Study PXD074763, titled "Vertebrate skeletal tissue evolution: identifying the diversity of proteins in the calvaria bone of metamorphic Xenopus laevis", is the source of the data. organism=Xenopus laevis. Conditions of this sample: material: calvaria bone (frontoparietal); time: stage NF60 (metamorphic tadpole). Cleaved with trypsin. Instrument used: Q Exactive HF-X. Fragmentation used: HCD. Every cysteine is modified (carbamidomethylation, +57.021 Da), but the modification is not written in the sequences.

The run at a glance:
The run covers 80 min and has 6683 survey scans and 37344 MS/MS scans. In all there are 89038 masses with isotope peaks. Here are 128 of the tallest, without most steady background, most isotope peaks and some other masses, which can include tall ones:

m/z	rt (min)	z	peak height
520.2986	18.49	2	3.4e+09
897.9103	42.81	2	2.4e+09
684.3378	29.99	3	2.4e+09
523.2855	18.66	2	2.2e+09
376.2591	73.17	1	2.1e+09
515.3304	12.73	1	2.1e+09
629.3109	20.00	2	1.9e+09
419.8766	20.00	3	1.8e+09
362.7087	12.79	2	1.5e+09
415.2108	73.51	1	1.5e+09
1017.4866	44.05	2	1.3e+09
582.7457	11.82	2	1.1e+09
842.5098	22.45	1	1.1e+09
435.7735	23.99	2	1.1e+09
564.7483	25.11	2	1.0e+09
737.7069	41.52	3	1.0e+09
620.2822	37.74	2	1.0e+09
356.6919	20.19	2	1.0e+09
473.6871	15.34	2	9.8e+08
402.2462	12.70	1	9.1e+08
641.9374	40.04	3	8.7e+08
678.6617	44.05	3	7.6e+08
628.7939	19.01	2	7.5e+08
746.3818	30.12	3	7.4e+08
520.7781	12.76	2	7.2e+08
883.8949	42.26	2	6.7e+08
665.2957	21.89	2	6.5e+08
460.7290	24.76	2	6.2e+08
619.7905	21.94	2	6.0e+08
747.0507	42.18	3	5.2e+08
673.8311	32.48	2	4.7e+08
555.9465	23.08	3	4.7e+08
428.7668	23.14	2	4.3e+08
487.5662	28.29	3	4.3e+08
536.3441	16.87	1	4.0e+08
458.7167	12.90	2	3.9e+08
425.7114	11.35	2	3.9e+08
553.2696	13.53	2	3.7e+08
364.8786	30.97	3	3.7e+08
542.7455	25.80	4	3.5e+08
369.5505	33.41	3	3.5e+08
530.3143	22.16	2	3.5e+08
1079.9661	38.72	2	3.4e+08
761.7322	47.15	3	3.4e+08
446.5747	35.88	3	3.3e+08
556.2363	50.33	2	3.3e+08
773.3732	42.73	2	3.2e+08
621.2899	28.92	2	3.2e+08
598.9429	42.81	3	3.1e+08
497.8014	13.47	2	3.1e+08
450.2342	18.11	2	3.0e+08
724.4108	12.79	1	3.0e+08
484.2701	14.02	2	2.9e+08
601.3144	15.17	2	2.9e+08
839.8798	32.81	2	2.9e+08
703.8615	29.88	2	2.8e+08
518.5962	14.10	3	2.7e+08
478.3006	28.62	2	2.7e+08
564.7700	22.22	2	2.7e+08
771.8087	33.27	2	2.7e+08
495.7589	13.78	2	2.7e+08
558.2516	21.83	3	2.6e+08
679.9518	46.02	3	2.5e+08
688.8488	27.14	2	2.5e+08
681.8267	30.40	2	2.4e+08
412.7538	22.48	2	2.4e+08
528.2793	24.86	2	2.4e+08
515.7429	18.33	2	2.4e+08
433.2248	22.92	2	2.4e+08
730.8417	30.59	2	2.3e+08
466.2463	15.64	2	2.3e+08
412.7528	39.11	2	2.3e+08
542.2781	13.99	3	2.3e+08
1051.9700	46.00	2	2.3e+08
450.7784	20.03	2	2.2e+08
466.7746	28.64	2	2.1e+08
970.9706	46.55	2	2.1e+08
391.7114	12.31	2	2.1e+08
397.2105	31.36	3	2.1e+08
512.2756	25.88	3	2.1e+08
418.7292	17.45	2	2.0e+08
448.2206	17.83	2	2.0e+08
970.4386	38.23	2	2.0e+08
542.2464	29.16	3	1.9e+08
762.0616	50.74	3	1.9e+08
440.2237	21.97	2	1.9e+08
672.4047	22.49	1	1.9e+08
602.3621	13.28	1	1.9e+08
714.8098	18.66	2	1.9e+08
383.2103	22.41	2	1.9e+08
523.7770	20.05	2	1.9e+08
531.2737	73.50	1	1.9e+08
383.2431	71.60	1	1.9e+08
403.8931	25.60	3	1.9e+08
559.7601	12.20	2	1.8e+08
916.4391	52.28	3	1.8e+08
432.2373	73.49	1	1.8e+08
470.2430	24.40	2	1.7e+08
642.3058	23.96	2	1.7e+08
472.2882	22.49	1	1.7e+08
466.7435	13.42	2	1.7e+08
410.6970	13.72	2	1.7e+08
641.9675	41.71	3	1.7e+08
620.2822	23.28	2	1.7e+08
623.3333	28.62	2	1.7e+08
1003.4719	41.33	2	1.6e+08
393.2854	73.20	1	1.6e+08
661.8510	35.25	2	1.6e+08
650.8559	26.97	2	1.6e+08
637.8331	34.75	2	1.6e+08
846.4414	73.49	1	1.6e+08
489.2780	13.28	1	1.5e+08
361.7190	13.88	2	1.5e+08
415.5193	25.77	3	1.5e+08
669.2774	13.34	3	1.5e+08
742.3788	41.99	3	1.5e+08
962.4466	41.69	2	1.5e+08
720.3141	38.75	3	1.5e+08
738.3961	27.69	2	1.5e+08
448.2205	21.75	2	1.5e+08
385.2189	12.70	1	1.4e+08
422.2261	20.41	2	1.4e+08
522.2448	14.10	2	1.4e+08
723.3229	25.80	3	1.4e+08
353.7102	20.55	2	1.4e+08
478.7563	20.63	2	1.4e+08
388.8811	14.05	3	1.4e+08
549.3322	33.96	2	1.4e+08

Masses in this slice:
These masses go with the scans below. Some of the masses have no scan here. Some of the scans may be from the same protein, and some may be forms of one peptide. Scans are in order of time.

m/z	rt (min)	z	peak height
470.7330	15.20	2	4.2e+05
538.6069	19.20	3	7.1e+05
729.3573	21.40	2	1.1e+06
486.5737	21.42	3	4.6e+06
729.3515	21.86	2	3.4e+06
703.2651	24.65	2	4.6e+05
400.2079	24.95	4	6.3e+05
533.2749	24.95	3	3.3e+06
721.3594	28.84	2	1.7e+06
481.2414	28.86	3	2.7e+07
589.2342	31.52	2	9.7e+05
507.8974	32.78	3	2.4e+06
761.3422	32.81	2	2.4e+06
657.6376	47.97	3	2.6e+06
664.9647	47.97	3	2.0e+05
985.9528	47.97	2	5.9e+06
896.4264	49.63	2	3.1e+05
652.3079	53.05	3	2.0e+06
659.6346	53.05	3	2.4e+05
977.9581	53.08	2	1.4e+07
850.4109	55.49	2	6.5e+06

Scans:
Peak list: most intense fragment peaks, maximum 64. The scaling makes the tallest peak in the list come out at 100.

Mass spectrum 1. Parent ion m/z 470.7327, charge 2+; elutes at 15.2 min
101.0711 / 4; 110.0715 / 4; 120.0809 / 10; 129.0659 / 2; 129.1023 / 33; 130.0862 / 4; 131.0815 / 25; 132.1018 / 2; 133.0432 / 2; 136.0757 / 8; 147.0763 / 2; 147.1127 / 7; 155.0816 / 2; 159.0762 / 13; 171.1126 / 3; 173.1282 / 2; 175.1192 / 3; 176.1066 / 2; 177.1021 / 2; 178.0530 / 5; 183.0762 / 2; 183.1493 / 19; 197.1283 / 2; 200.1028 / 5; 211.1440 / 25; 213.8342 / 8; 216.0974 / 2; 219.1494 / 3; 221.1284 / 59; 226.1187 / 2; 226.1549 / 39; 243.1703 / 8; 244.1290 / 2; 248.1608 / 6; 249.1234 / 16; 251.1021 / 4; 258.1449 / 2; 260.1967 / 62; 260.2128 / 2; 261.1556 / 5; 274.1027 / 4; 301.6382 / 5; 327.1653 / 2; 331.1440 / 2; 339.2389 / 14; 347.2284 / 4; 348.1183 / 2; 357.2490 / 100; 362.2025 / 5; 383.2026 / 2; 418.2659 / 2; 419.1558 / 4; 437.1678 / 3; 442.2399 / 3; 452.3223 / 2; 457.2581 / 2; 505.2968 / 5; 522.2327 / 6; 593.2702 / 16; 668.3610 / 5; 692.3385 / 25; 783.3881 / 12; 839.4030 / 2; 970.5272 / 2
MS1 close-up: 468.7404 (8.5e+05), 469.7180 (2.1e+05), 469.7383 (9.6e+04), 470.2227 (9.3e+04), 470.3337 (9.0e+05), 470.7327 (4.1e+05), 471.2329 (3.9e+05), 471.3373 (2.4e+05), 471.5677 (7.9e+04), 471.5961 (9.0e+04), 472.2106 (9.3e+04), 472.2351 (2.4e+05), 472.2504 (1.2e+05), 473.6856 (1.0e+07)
Assignments:
y1 +K 147.1127
y2 +N 261.1556
y3 +T 362.2025
y4 +C 522.2327
y5 +A 593.2702
y6 +V 692.3385
y7 +F 839.4030
b2 +TF 249.1234
y1-H2O 129.1023
y1-NH3 130.0862
y2-NH3 244.1290
a2 221.1284
internal VAC 331.1440
Imm-F 120.0809
Imm-C(cam) 133.0432
Plausible peptides: {"TFVACTNK": 0.99}

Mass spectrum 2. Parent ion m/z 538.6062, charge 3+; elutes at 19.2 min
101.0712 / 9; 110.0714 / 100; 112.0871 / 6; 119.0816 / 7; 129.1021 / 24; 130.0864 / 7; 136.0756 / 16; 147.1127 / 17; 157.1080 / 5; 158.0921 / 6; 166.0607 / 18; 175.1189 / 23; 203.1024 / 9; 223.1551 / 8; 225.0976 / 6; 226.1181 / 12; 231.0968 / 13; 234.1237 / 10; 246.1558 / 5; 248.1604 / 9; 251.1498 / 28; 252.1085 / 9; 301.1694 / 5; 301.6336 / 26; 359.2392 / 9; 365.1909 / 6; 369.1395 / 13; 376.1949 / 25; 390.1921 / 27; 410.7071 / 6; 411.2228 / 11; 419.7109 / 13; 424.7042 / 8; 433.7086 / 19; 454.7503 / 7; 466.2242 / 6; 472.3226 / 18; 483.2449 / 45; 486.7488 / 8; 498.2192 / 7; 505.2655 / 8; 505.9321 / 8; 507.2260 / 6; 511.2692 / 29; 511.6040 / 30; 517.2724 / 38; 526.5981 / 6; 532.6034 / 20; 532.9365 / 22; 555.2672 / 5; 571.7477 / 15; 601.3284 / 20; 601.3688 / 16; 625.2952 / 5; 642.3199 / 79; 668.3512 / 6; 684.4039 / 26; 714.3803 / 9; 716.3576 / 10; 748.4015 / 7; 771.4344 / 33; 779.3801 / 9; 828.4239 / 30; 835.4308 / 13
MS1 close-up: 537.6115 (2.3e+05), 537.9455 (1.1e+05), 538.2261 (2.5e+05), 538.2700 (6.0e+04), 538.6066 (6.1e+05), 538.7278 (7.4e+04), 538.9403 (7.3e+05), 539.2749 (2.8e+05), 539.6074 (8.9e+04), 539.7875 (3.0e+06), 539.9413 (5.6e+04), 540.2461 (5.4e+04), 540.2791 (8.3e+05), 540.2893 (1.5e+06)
Assignments:
y1 +R 175.1189
y2 +A 246.1558
y3 +L 359.2392
y4 +L 472.3226
y5 +E 601.3688
y6 +M[+15.9949] 748.4015
y7 +S 835.4308
y8++ +H 486.7488
b6 642.3199
b7 +H 779.3801
b7++ 390.1921
b8++ +S 433.7086
b9++ +M[+15.9949] 507.2260
b10++ +E 571.7477
y1-H2O 157.1080
y1-NH3 158.0921
y6-CH4SO 684.4039
y7-CH4SO 771.4344
y8-CH4SO++ 454.7503
b6-NH3 625.2952
b8-H2O++ 424.7042
b9-H2O++ 498.2192
prec-CH4SO+++ 517.2724
prec-H2O+++ 532.6034
Imm-H 110.0714
Imm-R-NH3 112.0871
prec-H2O+++ iso1 532.9365
Plausible peptides: {"RLEAGDHSM[+15.9949]ELLAR": 0.99}

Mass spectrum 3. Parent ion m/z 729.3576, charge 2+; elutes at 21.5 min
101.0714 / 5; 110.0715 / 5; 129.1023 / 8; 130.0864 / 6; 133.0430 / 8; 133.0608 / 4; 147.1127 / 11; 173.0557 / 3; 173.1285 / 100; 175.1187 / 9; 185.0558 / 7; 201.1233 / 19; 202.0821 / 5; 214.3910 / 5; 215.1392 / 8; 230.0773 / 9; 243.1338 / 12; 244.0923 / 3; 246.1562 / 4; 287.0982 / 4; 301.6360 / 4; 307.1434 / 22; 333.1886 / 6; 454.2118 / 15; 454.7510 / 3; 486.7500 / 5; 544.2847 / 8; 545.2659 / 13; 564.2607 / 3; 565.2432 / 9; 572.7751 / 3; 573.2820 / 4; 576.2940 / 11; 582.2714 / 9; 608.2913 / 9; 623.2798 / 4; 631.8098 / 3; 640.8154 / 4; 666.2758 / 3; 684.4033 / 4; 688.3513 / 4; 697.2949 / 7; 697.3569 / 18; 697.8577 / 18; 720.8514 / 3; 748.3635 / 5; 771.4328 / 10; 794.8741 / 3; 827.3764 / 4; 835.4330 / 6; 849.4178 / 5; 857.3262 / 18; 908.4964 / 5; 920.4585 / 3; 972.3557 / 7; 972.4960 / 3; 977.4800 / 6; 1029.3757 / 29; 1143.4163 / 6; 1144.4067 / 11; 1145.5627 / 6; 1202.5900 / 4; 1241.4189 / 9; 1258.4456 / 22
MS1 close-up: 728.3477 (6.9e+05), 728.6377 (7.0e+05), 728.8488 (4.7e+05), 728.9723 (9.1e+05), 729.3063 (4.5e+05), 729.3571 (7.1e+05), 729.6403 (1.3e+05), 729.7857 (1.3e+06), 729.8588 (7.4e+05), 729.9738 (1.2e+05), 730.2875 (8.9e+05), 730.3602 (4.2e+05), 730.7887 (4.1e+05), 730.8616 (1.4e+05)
Compared with scan 2, the neutral mass is about 156.10 Da lighter. Recurring here: that scan's y1, y2, y7 and y8++. Shifted by that mass: scan 2's b7 to 623.2798 (b6 here).
Assignments:
y1 +R 175.1187
y2 +A 246.1562
y7 835.4330
y8 +H 972.4960
y8++ 486.7500
y10++ +GD 572.7751
y11++ +A 608.2913
b2 +LE 243.1338
b6 623.2798
y6-CH4SO 684.4033
y7-CH4SO 771.4328
y8-CH4SO 908.4964
y8-CH4SO++ 454.7510
y10-NH3++ 564.2607
y11-CH4SO++ 576.2940
a2 215.1392
prec-CH4SO++ 697.3569
Imm-H 110.0715
y10++ iso1 573.2820
prec-CH4SO++ iso1 697.8577
Plausible peptides: {"LEAGDHSM[+15.9949]ELLAR": 0.90}

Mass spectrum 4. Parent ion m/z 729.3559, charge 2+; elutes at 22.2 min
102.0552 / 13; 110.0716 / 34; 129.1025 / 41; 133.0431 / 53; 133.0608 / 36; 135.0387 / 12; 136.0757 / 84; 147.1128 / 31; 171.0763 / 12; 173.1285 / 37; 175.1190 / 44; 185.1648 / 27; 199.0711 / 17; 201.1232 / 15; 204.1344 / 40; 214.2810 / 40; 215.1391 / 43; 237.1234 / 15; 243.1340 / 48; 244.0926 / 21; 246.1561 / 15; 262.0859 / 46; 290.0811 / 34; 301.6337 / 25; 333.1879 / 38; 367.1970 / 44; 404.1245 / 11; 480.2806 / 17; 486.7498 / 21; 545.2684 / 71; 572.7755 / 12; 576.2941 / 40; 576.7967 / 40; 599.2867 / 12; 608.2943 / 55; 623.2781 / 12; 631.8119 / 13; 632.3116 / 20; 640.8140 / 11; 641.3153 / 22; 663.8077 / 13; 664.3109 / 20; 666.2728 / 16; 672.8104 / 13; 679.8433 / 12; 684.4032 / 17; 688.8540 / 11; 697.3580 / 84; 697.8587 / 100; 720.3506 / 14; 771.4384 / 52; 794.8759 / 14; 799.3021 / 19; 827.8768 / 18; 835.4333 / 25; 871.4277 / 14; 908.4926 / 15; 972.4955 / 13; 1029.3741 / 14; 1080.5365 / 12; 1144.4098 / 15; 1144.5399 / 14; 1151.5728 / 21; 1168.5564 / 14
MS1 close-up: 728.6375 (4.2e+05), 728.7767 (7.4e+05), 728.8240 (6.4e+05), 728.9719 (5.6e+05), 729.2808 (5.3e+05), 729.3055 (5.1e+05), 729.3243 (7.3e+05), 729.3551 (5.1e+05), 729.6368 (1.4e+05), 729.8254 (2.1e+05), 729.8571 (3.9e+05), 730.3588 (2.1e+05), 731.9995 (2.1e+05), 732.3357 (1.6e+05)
The same precursor as scan 3. The peaks in common include that scan's b6, y1, y2, y7, y8, y8++, y10++ and y11++.
Assignments:
y1 +R 175.1190
y2 +A 246.1561
y7 835.4333
y8 +H 972.4955
y8++ 486.7498
y10 +GD 1144.5399
y10++ 572.7755
y11++ +A 608.2943
y12++ +E 672.8104
b2 +LE 243.1340
b6 623.2781
y6-CH4SO 684.4032
y7-CH4SO 771.4384
y8-CH4SO 908.4926
y10-CH4SO 1080.5365
y11-CH4SO 1151.5728
y11-CH4SO++ 576.2941
y11-H2O++ 599.2867
y12-CH4SO++ 640.8140
y12-H2O++ 663.8077
a2 215.1391
prec-CH4SO++ 697.3580
prec-H2O++ 720.3506
internal AGD 244.0926
Imm-E 102.0552
Imm-H 110.0716
y11-CH4SO++ iso1 576.7967
y12-H2O++ iso1 664.3109
prec-CH4SO++ iso1 697.8587
Plausible peptides: {"LEAGDHSM[+15.9949]ELLAR": 0.99}

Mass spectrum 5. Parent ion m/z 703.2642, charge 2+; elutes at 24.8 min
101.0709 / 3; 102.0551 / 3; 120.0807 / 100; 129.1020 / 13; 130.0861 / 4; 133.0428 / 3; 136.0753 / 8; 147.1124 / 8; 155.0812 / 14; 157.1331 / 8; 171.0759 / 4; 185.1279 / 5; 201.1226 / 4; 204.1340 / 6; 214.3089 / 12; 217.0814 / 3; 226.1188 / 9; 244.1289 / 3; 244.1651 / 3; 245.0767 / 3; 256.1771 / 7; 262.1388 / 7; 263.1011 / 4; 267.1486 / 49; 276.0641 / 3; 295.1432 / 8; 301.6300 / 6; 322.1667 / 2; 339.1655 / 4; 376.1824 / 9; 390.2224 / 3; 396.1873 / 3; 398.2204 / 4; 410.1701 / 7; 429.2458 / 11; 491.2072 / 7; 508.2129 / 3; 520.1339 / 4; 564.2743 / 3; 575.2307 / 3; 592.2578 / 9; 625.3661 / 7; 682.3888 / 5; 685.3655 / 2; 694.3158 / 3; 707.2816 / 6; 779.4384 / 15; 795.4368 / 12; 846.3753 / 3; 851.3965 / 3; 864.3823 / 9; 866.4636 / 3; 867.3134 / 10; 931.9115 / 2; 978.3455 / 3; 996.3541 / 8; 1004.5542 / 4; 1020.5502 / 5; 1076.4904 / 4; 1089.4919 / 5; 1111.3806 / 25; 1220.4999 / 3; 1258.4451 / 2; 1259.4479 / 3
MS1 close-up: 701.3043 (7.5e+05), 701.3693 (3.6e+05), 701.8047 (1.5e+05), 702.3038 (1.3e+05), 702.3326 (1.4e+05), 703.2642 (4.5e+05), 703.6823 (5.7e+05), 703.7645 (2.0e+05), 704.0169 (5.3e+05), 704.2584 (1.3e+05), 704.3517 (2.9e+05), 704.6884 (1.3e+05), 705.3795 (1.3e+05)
Assignments:
y1 +K 147.1124
y2 +D 262.1388
y3 +N 376.1824
y4 +D 491.2072
y5 +T 592.2578
y6 +D 707.2816
y7 +C 867.3134
y8 +E 996.3541
y9 +D 1111.3806
y10 +F 1258.4451
b2 +FF 295.1432
b3 +D 410.1701
y1-H2O 129.1020
y1-NH3 130.0861
y2-H2O 244.1289
y5-NH3 575.2307
y8-H2O 978.3455
a2 267.1486
internal DT 217.0814
internal DE 245.0767
internal FD 263.1011
internal CD 276.0641
internal DECD 520.1339
Imm-E 102.0551
Imm-F 120.0807
Imm-C(cam) 133.0428
y10 iso1 1259.4479
Plausible peptides: {"FFDECDTDNDK": 0.99}

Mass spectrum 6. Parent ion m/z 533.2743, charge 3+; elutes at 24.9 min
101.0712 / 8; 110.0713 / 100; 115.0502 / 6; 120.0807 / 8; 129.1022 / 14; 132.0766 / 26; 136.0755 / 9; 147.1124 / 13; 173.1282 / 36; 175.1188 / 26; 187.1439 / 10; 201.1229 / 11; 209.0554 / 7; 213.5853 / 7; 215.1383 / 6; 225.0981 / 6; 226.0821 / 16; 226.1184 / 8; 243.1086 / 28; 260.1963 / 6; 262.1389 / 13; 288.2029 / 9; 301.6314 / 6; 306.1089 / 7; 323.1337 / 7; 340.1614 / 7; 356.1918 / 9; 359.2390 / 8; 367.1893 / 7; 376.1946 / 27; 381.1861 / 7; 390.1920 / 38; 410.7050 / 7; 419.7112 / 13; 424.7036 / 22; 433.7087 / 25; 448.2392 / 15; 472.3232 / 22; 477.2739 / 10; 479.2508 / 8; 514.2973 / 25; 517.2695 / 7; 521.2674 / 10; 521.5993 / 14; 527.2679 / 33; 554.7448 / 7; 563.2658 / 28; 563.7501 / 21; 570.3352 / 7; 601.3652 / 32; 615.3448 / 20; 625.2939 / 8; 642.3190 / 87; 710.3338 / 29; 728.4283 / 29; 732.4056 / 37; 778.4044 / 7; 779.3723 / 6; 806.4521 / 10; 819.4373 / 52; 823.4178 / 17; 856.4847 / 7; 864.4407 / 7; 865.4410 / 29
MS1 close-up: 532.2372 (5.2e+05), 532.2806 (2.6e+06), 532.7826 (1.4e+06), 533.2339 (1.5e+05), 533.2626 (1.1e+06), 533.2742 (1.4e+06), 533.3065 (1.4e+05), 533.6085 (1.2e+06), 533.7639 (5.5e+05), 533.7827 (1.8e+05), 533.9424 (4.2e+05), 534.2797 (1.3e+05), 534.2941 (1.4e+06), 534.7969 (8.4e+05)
Relative to scan 2, the neutral mass is about 16.00 Da lighter. Recurring here: scan 2's b6, b7, b7++, b8++, y1, y3, y4 and y5. Moved by the same mass, divided by the ion's charge: that scan's b10++ to 563.7501, y6 to 732.4056, y7 to 819.4373.
Assignments:
y1 +R 175.1188
y3 +LA 359.2390
y4 +L 472.3232
y5 +E 601.3652
y6 +M 732.4056
y7 +S 819.4373
b6 642.3190
b7 +H 779.3723
b7++ 390.1920
b8++ +S 433.7087
b10++ +ME 563.7501
b6-NH3 625.2939
b7-H2O++ 381.1861
b8-H2O++ 424.7036
b10-H2O++ 554.7448
prec-H2O+++ 527.2679
internal HS 225.0981
Imm-H 110.0713
Plausible peptides: {"RLEAGDHSMELLAR": 0.99}

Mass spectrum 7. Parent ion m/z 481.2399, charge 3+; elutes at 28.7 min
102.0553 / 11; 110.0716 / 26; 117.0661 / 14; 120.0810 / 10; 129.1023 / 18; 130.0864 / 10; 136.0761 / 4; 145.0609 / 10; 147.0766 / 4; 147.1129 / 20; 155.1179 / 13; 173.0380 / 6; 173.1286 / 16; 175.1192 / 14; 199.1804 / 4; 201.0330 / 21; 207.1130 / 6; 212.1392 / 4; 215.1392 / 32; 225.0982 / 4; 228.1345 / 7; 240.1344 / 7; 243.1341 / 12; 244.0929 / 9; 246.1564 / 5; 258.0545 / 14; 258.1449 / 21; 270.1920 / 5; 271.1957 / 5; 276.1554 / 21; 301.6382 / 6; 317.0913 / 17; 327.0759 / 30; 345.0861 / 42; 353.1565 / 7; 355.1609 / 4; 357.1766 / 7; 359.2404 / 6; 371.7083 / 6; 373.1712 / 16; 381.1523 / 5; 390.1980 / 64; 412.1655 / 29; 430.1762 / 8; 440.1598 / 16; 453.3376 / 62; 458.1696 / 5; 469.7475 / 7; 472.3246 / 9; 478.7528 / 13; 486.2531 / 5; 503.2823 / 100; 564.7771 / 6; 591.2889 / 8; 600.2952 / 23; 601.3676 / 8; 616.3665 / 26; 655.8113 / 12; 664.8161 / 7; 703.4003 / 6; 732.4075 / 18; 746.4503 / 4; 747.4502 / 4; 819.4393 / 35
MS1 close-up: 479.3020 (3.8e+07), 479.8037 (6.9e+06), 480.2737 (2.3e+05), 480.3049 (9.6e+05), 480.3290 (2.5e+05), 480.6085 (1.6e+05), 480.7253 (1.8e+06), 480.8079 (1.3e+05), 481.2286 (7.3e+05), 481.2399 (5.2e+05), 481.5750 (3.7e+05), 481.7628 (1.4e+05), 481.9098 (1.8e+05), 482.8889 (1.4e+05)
Compared with scan 4, this peptide measures about 16.00 Da lighter. Recurring here: that scan's b2, y1 and y2. Moved by the same mass, divided by the ion's charge: scan 4's y7 to 819.4393, y8++ to 478.7528, y10++ to 564.7771, y11++ to 600.2952, y12++ to 664.8161.
Assignments:
y1 +R 175.1192
y2 +A 246.1564
y3 +L 359.2404
y4 +L 472.3246
y5 +E 601.3676
y6 +M 732.4075
y7 +S 819.4393
y8++ +H 478.7528
y10++ +GD 564.7771
y11++ +A 600.2952
y12++ +E 664.8161
b2 +LE 243.1341
y8-H2O++ 469.7475
y11-H2O++ 591.2889
y12-H2O++ 655.8113
a2 215.1392
internal AGD 244.0929
internal AGDH 381.1523
Imm-E 102.0553
Imm-H 110.0716
Plausible peptides: {"LEAGDHSMELLAR": 0.99}

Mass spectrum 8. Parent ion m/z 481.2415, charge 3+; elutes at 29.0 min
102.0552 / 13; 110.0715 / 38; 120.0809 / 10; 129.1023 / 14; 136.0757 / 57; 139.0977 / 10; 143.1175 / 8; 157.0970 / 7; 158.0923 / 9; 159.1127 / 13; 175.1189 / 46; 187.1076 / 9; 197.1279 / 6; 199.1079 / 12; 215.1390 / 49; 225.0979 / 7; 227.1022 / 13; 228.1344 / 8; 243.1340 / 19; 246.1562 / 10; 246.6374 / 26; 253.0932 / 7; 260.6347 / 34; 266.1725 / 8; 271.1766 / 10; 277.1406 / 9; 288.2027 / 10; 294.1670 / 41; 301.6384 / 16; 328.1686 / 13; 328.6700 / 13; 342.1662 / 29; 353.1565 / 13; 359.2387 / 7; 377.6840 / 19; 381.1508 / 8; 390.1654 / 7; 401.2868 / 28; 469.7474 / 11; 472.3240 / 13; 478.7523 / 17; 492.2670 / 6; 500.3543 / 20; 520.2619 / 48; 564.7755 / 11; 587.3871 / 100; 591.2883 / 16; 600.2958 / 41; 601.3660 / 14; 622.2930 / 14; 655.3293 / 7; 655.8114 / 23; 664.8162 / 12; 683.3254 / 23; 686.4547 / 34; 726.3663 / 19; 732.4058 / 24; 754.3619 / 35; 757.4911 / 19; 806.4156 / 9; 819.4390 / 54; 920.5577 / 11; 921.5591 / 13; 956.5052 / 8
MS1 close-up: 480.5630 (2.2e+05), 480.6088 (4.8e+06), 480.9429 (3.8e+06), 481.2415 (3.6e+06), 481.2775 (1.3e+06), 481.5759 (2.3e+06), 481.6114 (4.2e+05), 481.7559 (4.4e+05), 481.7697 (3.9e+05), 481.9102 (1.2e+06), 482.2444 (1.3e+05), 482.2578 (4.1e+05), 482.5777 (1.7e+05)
Same precursor as scan 7 and at about the same time. Shared peaks include that scan's y4, y5, y6, y7, y8++, y10++, y11++ and y12++.
Assignments:
y1 +R 175.1189
y2 +A 246.1562
y3 +L 359.2387
y4 +L 472.3240
y5 +E 601.3660
y6 +M 732.4058
y7 +S 819.4390
y8 +H 956.5052
y8++ 478.7523
y10++ +GD 564.7755
y11++ +A 600.2958
y12++ +E 664.8162
b2 +LE 243.1340
y1-NH3 158.0923
y8-H2O++ 469.7474
y11-H2O++ 591.2883
y12-H2O++ 655.8114
a2 215.1390
internal AGDH 381.1508
Imm-E 102.0552
Imm-H 110.0715
Plausible peptides: {"LEAGDHSMELLAR": 0.99}
Apparently also in the isolation window: RHPEYAVSVLLR [z=3] - y2 288.2027, b2 294.1670, y3 401.2868, y4 500.3543, b4 520.2619, y5 587.3871, b5 683.3254, y6 686.4547, b6 754.3619, y7 757.4911, y8 920.5577

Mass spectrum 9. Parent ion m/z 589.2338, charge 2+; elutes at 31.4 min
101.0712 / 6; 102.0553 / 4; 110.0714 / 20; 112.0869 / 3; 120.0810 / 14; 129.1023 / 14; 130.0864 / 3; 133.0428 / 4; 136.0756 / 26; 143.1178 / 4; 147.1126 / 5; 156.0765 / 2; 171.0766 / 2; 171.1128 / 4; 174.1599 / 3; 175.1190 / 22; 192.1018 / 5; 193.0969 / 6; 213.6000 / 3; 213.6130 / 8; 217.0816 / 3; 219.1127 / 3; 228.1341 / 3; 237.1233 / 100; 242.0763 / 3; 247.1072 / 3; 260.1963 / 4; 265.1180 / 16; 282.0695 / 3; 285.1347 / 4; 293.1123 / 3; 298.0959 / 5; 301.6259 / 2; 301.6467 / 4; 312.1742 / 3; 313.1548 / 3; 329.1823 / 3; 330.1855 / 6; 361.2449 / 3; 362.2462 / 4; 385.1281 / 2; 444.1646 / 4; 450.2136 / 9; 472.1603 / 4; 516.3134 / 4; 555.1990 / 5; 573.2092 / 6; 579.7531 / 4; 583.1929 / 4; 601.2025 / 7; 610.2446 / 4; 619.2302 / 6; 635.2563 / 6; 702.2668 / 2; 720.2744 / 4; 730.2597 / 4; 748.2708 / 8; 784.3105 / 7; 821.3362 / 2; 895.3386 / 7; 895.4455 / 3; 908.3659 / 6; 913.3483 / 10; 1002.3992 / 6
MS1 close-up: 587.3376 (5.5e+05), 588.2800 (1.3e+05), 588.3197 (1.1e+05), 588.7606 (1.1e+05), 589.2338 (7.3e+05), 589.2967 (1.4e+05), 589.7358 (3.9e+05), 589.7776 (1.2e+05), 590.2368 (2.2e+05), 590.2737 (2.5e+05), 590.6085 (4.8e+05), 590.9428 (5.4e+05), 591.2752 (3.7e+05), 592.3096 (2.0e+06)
Assignments:
y2 +FF 313.1548
y3 +H 450.2136
y4 +C 610.2446
y6 +SS 784.3105
y7 +E 913.3483
b2 +TY 265.1180
y7-H2O 895.3386
b2-H2O 247.1072
a2 237.1233
internal ES 217.0816
internal HF 285.1347
internal YE 293.1123
internal CH 298.0959
internal SCH 385.1281
internal SSCH 472.1603
Imm-E 102.0553
Imm-H 110.0714
Imm-F 120.0810
Imm-C(cam) 133.0428
Imm-Y 136.0756
Plausible peptides: {"TYESSCHFF": 0.99}

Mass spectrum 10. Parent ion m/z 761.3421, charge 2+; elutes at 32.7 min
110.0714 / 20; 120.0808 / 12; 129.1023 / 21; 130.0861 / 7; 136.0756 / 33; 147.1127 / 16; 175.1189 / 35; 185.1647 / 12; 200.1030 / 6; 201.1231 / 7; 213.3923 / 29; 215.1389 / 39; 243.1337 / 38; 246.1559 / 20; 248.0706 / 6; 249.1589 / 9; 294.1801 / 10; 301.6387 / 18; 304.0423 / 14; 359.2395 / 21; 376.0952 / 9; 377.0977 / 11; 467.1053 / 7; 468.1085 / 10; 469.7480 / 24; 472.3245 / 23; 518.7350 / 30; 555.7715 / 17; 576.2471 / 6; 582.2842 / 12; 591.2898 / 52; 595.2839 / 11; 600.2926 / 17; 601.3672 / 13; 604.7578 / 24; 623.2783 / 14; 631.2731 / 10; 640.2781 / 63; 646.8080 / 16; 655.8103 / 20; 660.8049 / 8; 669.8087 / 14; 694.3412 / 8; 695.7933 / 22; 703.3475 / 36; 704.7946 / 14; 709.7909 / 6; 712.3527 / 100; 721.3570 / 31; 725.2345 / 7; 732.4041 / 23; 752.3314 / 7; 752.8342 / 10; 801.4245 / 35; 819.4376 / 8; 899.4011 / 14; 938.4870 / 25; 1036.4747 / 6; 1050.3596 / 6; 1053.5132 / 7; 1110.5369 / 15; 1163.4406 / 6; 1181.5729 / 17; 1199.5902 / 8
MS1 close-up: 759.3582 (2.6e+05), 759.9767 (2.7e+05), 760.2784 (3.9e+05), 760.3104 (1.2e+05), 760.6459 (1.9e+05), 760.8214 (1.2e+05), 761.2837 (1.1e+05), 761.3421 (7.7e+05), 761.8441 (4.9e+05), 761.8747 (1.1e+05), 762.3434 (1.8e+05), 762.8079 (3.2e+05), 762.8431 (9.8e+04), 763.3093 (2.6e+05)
Compared with scan 8, this peptide measures about 79.97 Da heavier. Recurring here: scan 8's b2, y1, y2, y3, y4, y5 and y6. Shifted by that mass, divided by the ion's charge: scan 8's y7 to 899.4011, y8++ to 518.7350, y10++ to 604.7578, y11++ to 640.2781, y12++ to 704.7946.
Assignments:
y1 +R 175.1189
y2 +A 246.1559
y3 +L 359.2395
y4 +L 472.3245
y5 +E 601.3672
y6 +M 732.4041
y7 +S[+79.9663] 899.4011
y8++ +H 518.7350
y9++ +D 576.2471
y10++ +G 604.7578
y11++ +A 640.2781
y12++ +E 704.7946
b2 +LE 243.1337
b6 623.2783
b9 +S[+79.9663]ME 1050.3596
b10 +L 1163.4406
y7-H3PO4 801.4245
y8-H3PO4 938.4870
y8-H3PO4++ 469.7480
y9-H3PO4 1053.5132
y10-H3PO4 1110.5369
y10-H3PO4++ 555.7715
y11-H3PO4 1181.5729
y11-H3PO4++ 591.2898
y11-H2O++ 631.2731
y12-H3PO4++ 655.8103
y12-H2O++ 695.7933
a2 215.1389
a6 595.2839
prec-H3PO4++ 712.3527
prec-H2O++ 752.3314
prec-NH3++ 752.8342
Imm-H 110.0714
Plausible peptides: {"LEAGDHS[+79.9663]MELLAR": 0.99}

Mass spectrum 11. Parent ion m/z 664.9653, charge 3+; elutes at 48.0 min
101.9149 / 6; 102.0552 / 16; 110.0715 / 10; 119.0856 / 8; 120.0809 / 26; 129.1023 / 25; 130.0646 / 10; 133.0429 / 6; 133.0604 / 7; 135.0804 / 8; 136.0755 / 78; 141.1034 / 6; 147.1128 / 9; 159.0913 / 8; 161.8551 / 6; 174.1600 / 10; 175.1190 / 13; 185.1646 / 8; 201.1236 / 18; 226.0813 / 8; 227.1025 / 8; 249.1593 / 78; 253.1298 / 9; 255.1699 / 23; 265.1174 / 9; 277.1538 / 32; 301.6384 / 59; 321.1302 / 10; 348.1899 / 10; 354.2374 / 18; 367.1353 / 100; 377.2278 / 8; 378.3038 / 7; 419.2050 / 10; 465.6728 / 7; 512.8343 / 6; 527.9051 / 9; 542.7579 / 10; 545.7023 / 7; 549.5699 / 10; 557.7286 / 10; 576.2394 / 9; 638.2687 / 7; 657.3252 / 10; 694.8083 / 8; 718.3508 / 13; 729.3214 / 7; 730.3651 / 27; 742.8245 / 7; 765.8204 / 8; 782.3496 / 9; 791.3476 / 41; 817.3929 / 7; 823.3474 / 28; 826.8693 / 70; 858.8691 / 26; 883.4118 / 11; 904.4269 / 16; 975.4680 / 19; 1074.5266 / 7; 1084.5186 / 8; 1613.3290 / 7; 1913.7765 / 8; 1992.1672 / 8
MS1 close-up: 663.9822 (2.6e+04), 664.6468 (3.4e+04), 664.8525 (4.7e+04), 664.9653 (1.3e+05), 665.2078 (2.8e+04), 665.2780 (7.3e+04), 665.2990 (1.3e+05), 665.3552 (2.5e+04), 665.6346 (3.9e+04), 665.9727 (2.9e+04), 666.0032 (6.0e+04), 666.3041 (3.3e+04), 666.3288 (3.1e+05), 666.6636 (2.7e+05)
Assignments:
y1 +R 175.1190
y3 +PM[+15.9949] 419.2050
y6 +SEF 782.3496
y10++ 638.2687
y11++ +L 694.8083
y13++ +PC 823.3474
y14++ +A 858.8691
b2 +YI 277.1538
b3 +A 348.1899
b6 +PCL 718.3508
y12-H2O++ 765.8204
y13-CH4SO++ 791.3476
y14-CH4SO++ 826.8693
a2 249.1593
Imm-E 102.0552
Imm-F 120.0809
Imm-C(cam) 133.0429
Imm-Y 136.0755
Plausible peptides: {"YIAPCLDNELSEFPM[+15.9949]R plus a sodium ion in place of a proton (+21.982 Da), site not determined": 0.30, "YIAPCLDNELSEFP[+15.9949]MR plus a sodium ion in place of a proton (+21.982 Da), site not determined": 0.10, "another sequence or form": 0.60}
Positional isomers that this scan does not fully resolve.

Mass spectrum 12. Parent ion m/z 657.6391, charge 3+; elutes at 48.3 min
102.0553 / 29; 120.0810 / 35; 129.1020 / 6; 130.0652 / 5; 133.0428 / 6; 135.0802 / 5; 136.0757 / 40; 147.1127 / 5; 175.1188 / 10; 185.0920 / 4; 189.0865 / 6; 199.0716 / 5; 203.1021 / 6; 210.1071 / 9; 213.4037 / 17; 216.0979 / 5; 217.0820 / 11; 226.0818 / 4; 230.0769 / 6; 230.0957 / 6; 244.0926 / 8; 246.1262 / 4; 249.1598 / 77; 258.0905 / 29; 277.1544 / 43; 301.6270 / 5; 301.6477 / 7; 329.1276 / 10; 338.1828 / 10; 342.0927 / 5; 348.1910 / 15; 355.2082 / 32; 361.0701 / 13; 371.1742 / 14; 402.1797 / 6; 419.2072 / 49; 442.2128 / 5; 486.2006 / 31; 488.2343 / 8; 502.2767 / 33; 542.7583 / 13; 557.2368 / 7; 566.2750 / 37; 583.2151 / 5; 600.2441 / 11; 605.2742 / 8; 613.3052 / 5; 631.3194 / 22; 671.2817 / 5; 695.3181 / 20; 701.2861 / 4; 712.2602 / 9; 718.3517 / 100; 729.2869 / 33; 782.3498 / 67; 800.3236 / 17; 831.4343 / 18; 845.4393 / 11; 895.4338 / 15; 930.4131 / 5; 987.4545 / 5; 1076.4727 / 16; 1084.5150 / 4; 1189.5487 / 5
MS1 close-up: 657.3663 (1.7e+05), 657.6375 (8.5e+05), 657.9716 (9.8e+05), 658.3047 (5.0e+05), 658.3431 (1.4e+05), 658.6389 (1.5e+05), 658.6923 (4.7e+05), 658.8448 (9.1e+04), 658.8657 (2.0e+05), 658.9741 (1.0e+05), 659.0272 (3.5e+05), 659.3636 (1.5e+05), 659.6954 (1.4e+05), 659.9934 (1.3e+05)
Assignments:
y1 +R 175.1188
y3 +PM[+15.9949] 419.2072
y3++ 210.1071
y4 +F 566.2750
y5 +E 695.3181
y6 +S 782.3498
y7 +L 895.4338
b2 +YI 277.1544
b3 +A 348.1910
b5 +PC 605.2742
b6 +L 718.3517
b9 +DNE 1076.4727
b10 +L 1189.5487
y3-CH4SO 355.2082
y3-NH3 402.1797
y4-CH4SO 502.2767
y5-CH4SO 631.3194
y7-CH4SO 831.4343
a2 249.1598
internal SE-CO 189.0865
internal SE-H2O 199.0716
internal NE-CO 216.0979
internal SE 217.0820
internal NE-H2O 226.0818
internal DN 230.0769
internal PC-CO 230.0957
internal NE 244.0926
internal PC 258.0905
internal APC 329.1276
internal PCL 371.1742
internal IAPC 442.2128
internal PCLD 486.2006
internal PCLDN 600.2441
internal PCLDNE 729.2869
Imm-E 102.0553
Imm-F 120.0810
Imm-C(cam) 133.0428
Imm-Y 136.0757
Plausible peptides: {"YIAPCLDNELSEFPM[+15.9949]R": 0.99}

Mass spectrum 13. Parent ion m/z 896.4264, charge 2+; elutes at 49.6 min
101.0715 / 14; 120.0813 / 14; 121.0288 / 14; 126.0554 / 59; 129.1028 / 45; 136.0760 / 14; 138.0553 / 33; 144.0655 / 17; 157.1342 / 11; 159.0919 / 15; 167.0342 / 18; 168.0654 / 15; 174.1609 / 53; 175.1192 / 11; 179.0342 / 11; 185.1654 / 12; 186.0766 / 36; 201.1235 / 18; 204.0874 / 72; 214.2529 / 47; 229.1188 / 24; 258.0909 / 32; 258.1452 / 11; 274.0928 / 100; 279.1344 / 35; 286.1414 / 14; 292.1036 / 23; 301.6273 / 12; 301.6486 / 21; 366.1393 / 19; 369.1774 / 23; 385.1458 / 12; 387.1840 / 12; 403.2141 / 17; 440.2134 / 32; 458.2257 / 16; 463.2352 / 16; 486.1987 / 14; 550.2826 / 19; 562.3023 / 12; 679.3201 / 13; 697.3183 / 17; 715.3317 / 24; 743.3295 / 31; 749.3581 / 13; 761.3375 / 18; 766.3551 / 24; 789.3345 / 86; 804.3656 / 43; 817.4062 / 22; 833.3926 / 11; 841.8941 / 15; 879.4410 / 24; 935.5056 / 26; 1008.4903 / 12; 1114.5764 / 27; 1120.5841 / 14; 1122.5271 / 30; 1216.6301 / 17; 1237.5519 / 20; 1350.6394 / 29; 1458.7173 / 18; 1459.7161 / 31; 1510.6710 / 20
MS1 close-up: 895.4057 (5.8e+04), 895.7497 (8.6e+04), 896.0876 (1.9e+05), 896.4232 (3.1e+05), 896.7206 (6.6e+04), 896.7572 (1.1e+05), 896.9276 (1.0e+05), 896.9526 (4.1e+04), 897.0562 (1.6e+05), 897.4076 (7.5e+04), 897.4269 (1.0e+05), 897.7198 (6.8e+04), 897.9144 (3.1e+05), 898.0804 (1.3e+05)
Assignments:
y1 +R 175.1192
y3 +PM 403.2141
y4 +F 550.2826
y5 +E 679.3201
y6 +S 766.3551
y7 +L 879.4410
y8 +E 1008.4903
y9 +N 1122.5271
y10 +D 1237.5519
y11 +L 1350.6394
y12 +C 1510.6710
y13++ +P 804.3656
a2 157.1342
Imm-F 120.0813
Plausible peptides: {"IAPCLDNELSEFPMR": 0.99}

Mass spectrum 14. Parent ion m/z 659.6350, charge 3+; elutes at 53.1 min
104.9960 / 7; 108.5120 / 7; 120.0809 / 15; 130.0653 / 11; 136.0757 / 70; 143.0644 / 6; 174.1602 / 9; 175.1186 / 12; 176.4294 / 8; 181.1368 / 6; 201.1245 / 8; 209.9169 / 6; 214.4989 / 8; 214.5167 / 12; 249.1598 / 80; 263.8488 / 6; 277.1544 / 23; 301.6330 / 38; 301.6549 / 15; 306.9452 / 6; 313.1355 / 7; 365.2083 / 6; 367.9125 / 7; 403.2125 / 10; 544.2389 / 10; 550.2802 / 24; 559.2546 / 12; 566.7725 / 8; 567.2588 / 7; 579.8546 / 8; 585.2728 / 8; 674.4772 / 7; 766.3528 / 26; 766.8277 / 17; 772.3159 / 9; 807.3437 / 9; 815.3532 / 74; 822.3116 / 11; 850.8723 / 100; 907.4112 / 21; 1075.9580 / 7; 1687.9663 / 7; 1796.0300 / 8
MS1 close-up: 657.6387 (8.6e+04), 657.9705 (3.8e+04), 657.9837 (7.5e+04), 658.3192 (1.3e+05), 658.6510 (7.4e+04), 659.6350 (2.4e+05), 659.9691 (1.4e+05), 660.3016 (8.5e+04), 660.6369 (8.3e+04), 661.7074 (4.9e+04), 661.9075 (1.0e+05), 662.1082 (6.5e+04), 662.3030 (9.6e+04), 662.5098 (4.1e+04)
Against scan 13, this peptide measures about 185.04 Da heavier. Recurring here: scan 13's y1, y3, y4 and y6.
Assignments:
y1 +R 175.1186
y3 +PM 403.2125
y4 +F 550.2802
y6 +SE 766.3528
y12++ 766.8277
y13++ +P 815.3532
y14++ +A 850.8723
y15++ +I 907.4112
b2 +YI 277.1544
a2 249.1598
internal LS 201.1245
Imm-F 120.0809
Imm-Y 136.0757
Plausible peptides: {"YIAPCLDNELSEFPMR with a sodium ion in place of a proton (+21.982 Da); the site is not settled": 0.90}

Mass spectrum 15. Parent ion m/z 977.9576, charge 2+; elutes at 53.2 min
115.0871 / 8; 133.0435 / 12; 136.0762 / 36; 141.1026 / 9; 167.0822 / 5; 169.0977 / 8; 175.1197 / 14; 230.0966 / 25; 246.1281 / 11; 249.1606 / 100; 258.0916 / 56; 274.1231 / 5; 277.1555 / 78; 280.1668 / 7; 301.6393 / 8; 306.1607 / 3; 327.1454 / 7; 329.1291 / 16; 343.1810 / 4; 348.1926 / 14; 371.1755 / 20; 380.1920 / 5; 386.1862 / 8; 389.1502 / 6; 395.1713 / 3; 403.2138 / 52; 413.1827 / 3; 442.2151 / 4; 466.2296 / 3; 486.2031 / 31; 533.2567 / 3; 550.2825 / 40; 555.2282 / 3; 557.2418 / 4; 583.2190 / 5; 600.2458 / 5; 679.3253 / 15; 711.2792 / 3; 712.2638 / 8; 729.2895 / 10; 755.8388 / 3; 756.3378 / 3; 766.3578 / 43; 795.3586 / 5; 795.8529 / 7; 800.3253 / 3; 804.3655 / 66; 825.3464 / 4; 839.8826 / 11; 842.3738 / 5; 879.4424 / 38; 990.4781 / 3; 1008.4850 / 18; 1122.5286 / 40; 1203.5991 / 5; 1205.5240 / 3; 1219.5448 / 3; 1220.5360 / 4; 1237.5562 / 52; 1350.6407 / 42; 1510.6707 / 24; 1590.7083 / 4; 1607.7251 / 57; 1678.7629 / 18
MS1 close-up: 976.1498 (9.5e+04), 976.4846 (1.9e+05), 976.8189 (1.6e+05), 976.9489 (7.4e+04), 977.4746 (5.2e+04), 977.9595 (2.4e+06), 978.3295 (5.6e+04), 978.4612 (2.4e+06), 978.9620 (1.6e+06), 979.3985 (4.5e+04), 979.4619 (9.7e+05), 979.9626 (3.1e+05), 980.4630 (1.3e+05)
Against scan 12, this peptide measures about 15.99 Da lighter. Recurring here: scan 12's b2, b3 and y1. Shifted by that mass: scan 12's y3 to 403.2138, y4 to 550.2825, y5 to 679.3253, y6 to 766.3578, y7 to 879.4424.
Assignments:
y1 +R 175.1197
y2 +M 306.1607
y3 +P 403.2138
y4 +F 550.2825
y5 +E 679.3253
y6 +S 766.3578
y7 +L 879.4424
y8 +E 1008.4850
y9 +N 1122.5286
y10 +D 1237.5562
y11 +L 1350.6407
y12 +C 1510.6707
y12++ 755.8388
y13 +P 1607.7251
y13++ 804.3655
y14 +A 1678.7629
y14++ 839.8826
b2 +YI 277.1555
b3 +A 348.1926
y3-NH3 386.1862
y4-NH3 533.2567
y8-H2O 990.4781
y10-H2O 1219.5448
y10-NH3 1220.5360
y13-NH3 1590.7083
y13-H2O++ 795.3586
y13-NH3++ 795.8529
a2 249.1606
internal AP-CO 141.1026
internal AP 169.0977
internal PC-CO 230.0966
internal CL-CO 246.1281
internal PC 258.0916
internal CL 274.1231
internal APC 329.1291
internal PCL 371.1755
internal CLD 389.1502
internal IAPC 442.2151
internal PCLD 486.2031
internal PCLDN 600.2458
internal PCLDNE 729.2895
Imm-C(cam) 133.0435
Imm-Y 136.0762
y12++ iso1 756.3378
Plausible peptides: {"YIAPCLDNELSEFPMR": 0.99}

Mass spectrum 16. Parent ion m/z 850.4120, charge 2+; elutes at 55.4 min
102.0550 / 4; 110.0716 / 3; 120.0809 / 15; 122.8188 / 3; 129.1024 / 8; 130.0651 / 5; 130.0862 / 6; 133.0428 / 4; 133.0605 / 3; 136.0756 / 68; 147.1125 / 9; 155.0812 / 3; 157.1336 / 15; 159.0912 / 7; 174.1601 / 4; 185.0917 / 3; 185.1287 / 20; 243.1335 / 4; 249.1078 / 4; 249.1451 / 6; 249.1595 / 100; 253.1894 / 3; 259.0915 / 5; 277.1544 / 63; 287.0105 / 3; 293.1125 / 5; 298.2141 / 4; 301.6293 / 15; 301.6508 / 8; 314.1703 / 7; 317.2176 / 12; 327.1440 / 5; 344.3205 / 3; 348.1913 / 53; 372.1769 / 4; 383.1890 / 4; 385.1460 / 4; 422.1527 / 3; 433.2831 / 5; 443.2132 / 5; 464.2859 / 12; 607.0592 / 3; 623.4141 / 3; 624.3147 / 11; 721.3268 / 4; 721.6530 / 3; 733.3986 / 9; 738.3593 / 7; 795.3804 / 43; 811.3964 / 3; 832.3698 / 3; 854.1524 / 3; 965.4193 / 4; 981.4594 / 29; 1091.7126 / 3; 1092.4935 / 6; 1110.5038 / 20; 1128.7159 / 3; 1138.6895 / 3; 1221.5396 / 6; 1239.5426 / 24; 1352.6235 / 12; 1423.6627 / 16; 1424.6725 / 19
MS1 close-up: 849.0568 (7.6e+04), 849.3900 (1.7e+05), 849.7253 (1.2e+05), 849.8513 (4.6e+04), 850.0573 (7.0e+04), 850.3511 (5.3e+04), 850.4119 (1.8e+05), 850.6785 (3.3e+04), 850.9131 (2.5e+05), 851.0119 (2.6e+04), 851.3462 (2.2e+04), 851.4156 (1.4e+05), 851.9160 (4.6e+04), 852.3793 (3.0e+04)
Assignments:
y1 +K 147.1125
y3 +GI 317.2176
y4 +F 464.2859
y5 +C 624.3147
y6 +N 738.3593
y7 +G 795.3804
y8 +W 981.4594
y9 +E 1110.5038
y10 +E 1239.5426
y11 +L 1352.6235
y12 +A 1423.6627
b2 +YI 277.1544
b3 +A 348.1913
y1-H2O 129.1024
y1-NH3 130.0862
y6-NH3 721.3268
y9-H2O 1092.4935
y10-H2O 1221.5396
a2 249.1595
internal IA-CO 157.1336
internal IA 185.1287
internal LE 243.1335
internal EE 259.0915
internal IAL 298.2141
internal ALE 314.1703
internal LEE 372.1769
internal ALEE 443.2132
Imm-E 102.0550
Imm-F 120.0809
Imm-C(cam) 133.0428
Imm-Y 136.0756
Imm-W 159.0912
y12 iso1 1424.6725
Plausible peptides: {"YIALEEWGNCFGIK": 0.99}

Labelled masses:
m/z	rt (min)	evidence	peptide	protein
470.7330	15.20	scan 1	TFVACTNK	Chondroadherin-like protein (A0A974D7B3)
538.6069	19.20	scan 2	RLEAGDHSM[+15.9949]ELLAR	sparc.S
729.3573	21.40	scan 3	LEAGDHSM[+15.9949]ELLAR	sparc.S
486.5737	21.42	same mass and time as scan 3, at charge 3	LEAGDHSM[+15.9949]ELLAR	sparc.S
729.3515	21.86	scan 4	LEAGDHSM[+15.9949]ELLAR	sparc.S
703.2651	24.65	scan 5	FFDECDTDNDK	sparc.S
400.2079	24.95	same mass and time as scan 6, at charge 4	RLEAGDHSMELLAR	sparc.S
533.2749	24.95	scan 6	RLEAGDHSMELLAR	sparc.S
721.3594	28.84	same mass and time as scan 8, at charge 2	LEAGDHSMELLAR	sparc.S
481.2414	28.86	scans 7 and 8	LEAGDHSMELLAR	sparc.S
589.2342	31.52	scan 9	TYESSCHFF	sparc.S
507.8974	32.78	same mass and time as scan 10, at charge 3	LEAGDHS[+79.9663]MELLAR	sparc.S
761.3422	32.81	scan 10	LEAGDHS[+79.9663]MELLAR	sparc.S
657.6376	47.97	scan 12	YIAPCLDNELSEFPM[+15.9949]R	sparc.S
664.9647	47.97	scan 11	YIAPCLDNELSEFPM[+15.9949]R with a sodium ion in place of a proton (+21.982 Da) (unlocalised) (only a guess)	sparc.S, if the peptide is right
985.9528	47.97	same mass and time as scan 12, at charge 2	YIAPCLDNELSEFPM[+15.9949]R	sparc.S
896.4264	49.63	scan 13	IAPCLDNELSEFPMR	sparc.S
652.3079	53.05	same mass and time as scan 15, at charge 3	YIAPCLDNELSEFPMR	sparc.S
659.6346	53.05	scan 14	YIAPCLDNELSEFPMR and a sodium ion in place of a proton (+21.982 Da), position not fixed by the fragments	sparc.S
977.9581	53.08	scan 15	YIAPCLDNELSEFPMR	sparc.S
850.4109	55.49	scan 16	YIALEEWGNCFGIK	sparc.S

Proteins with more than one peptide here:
- Scans 2, 3, 4, 5, 6, 7, 8, 9, 10, 12, 13, 14, 15 and 16: 7 peptides of SPARC (sparc.S, Q7ZXF8). These scans cover residues 115-123, 148-163, 202-215 and 266-290 of its 300 residues. Scan 11 may belong here too.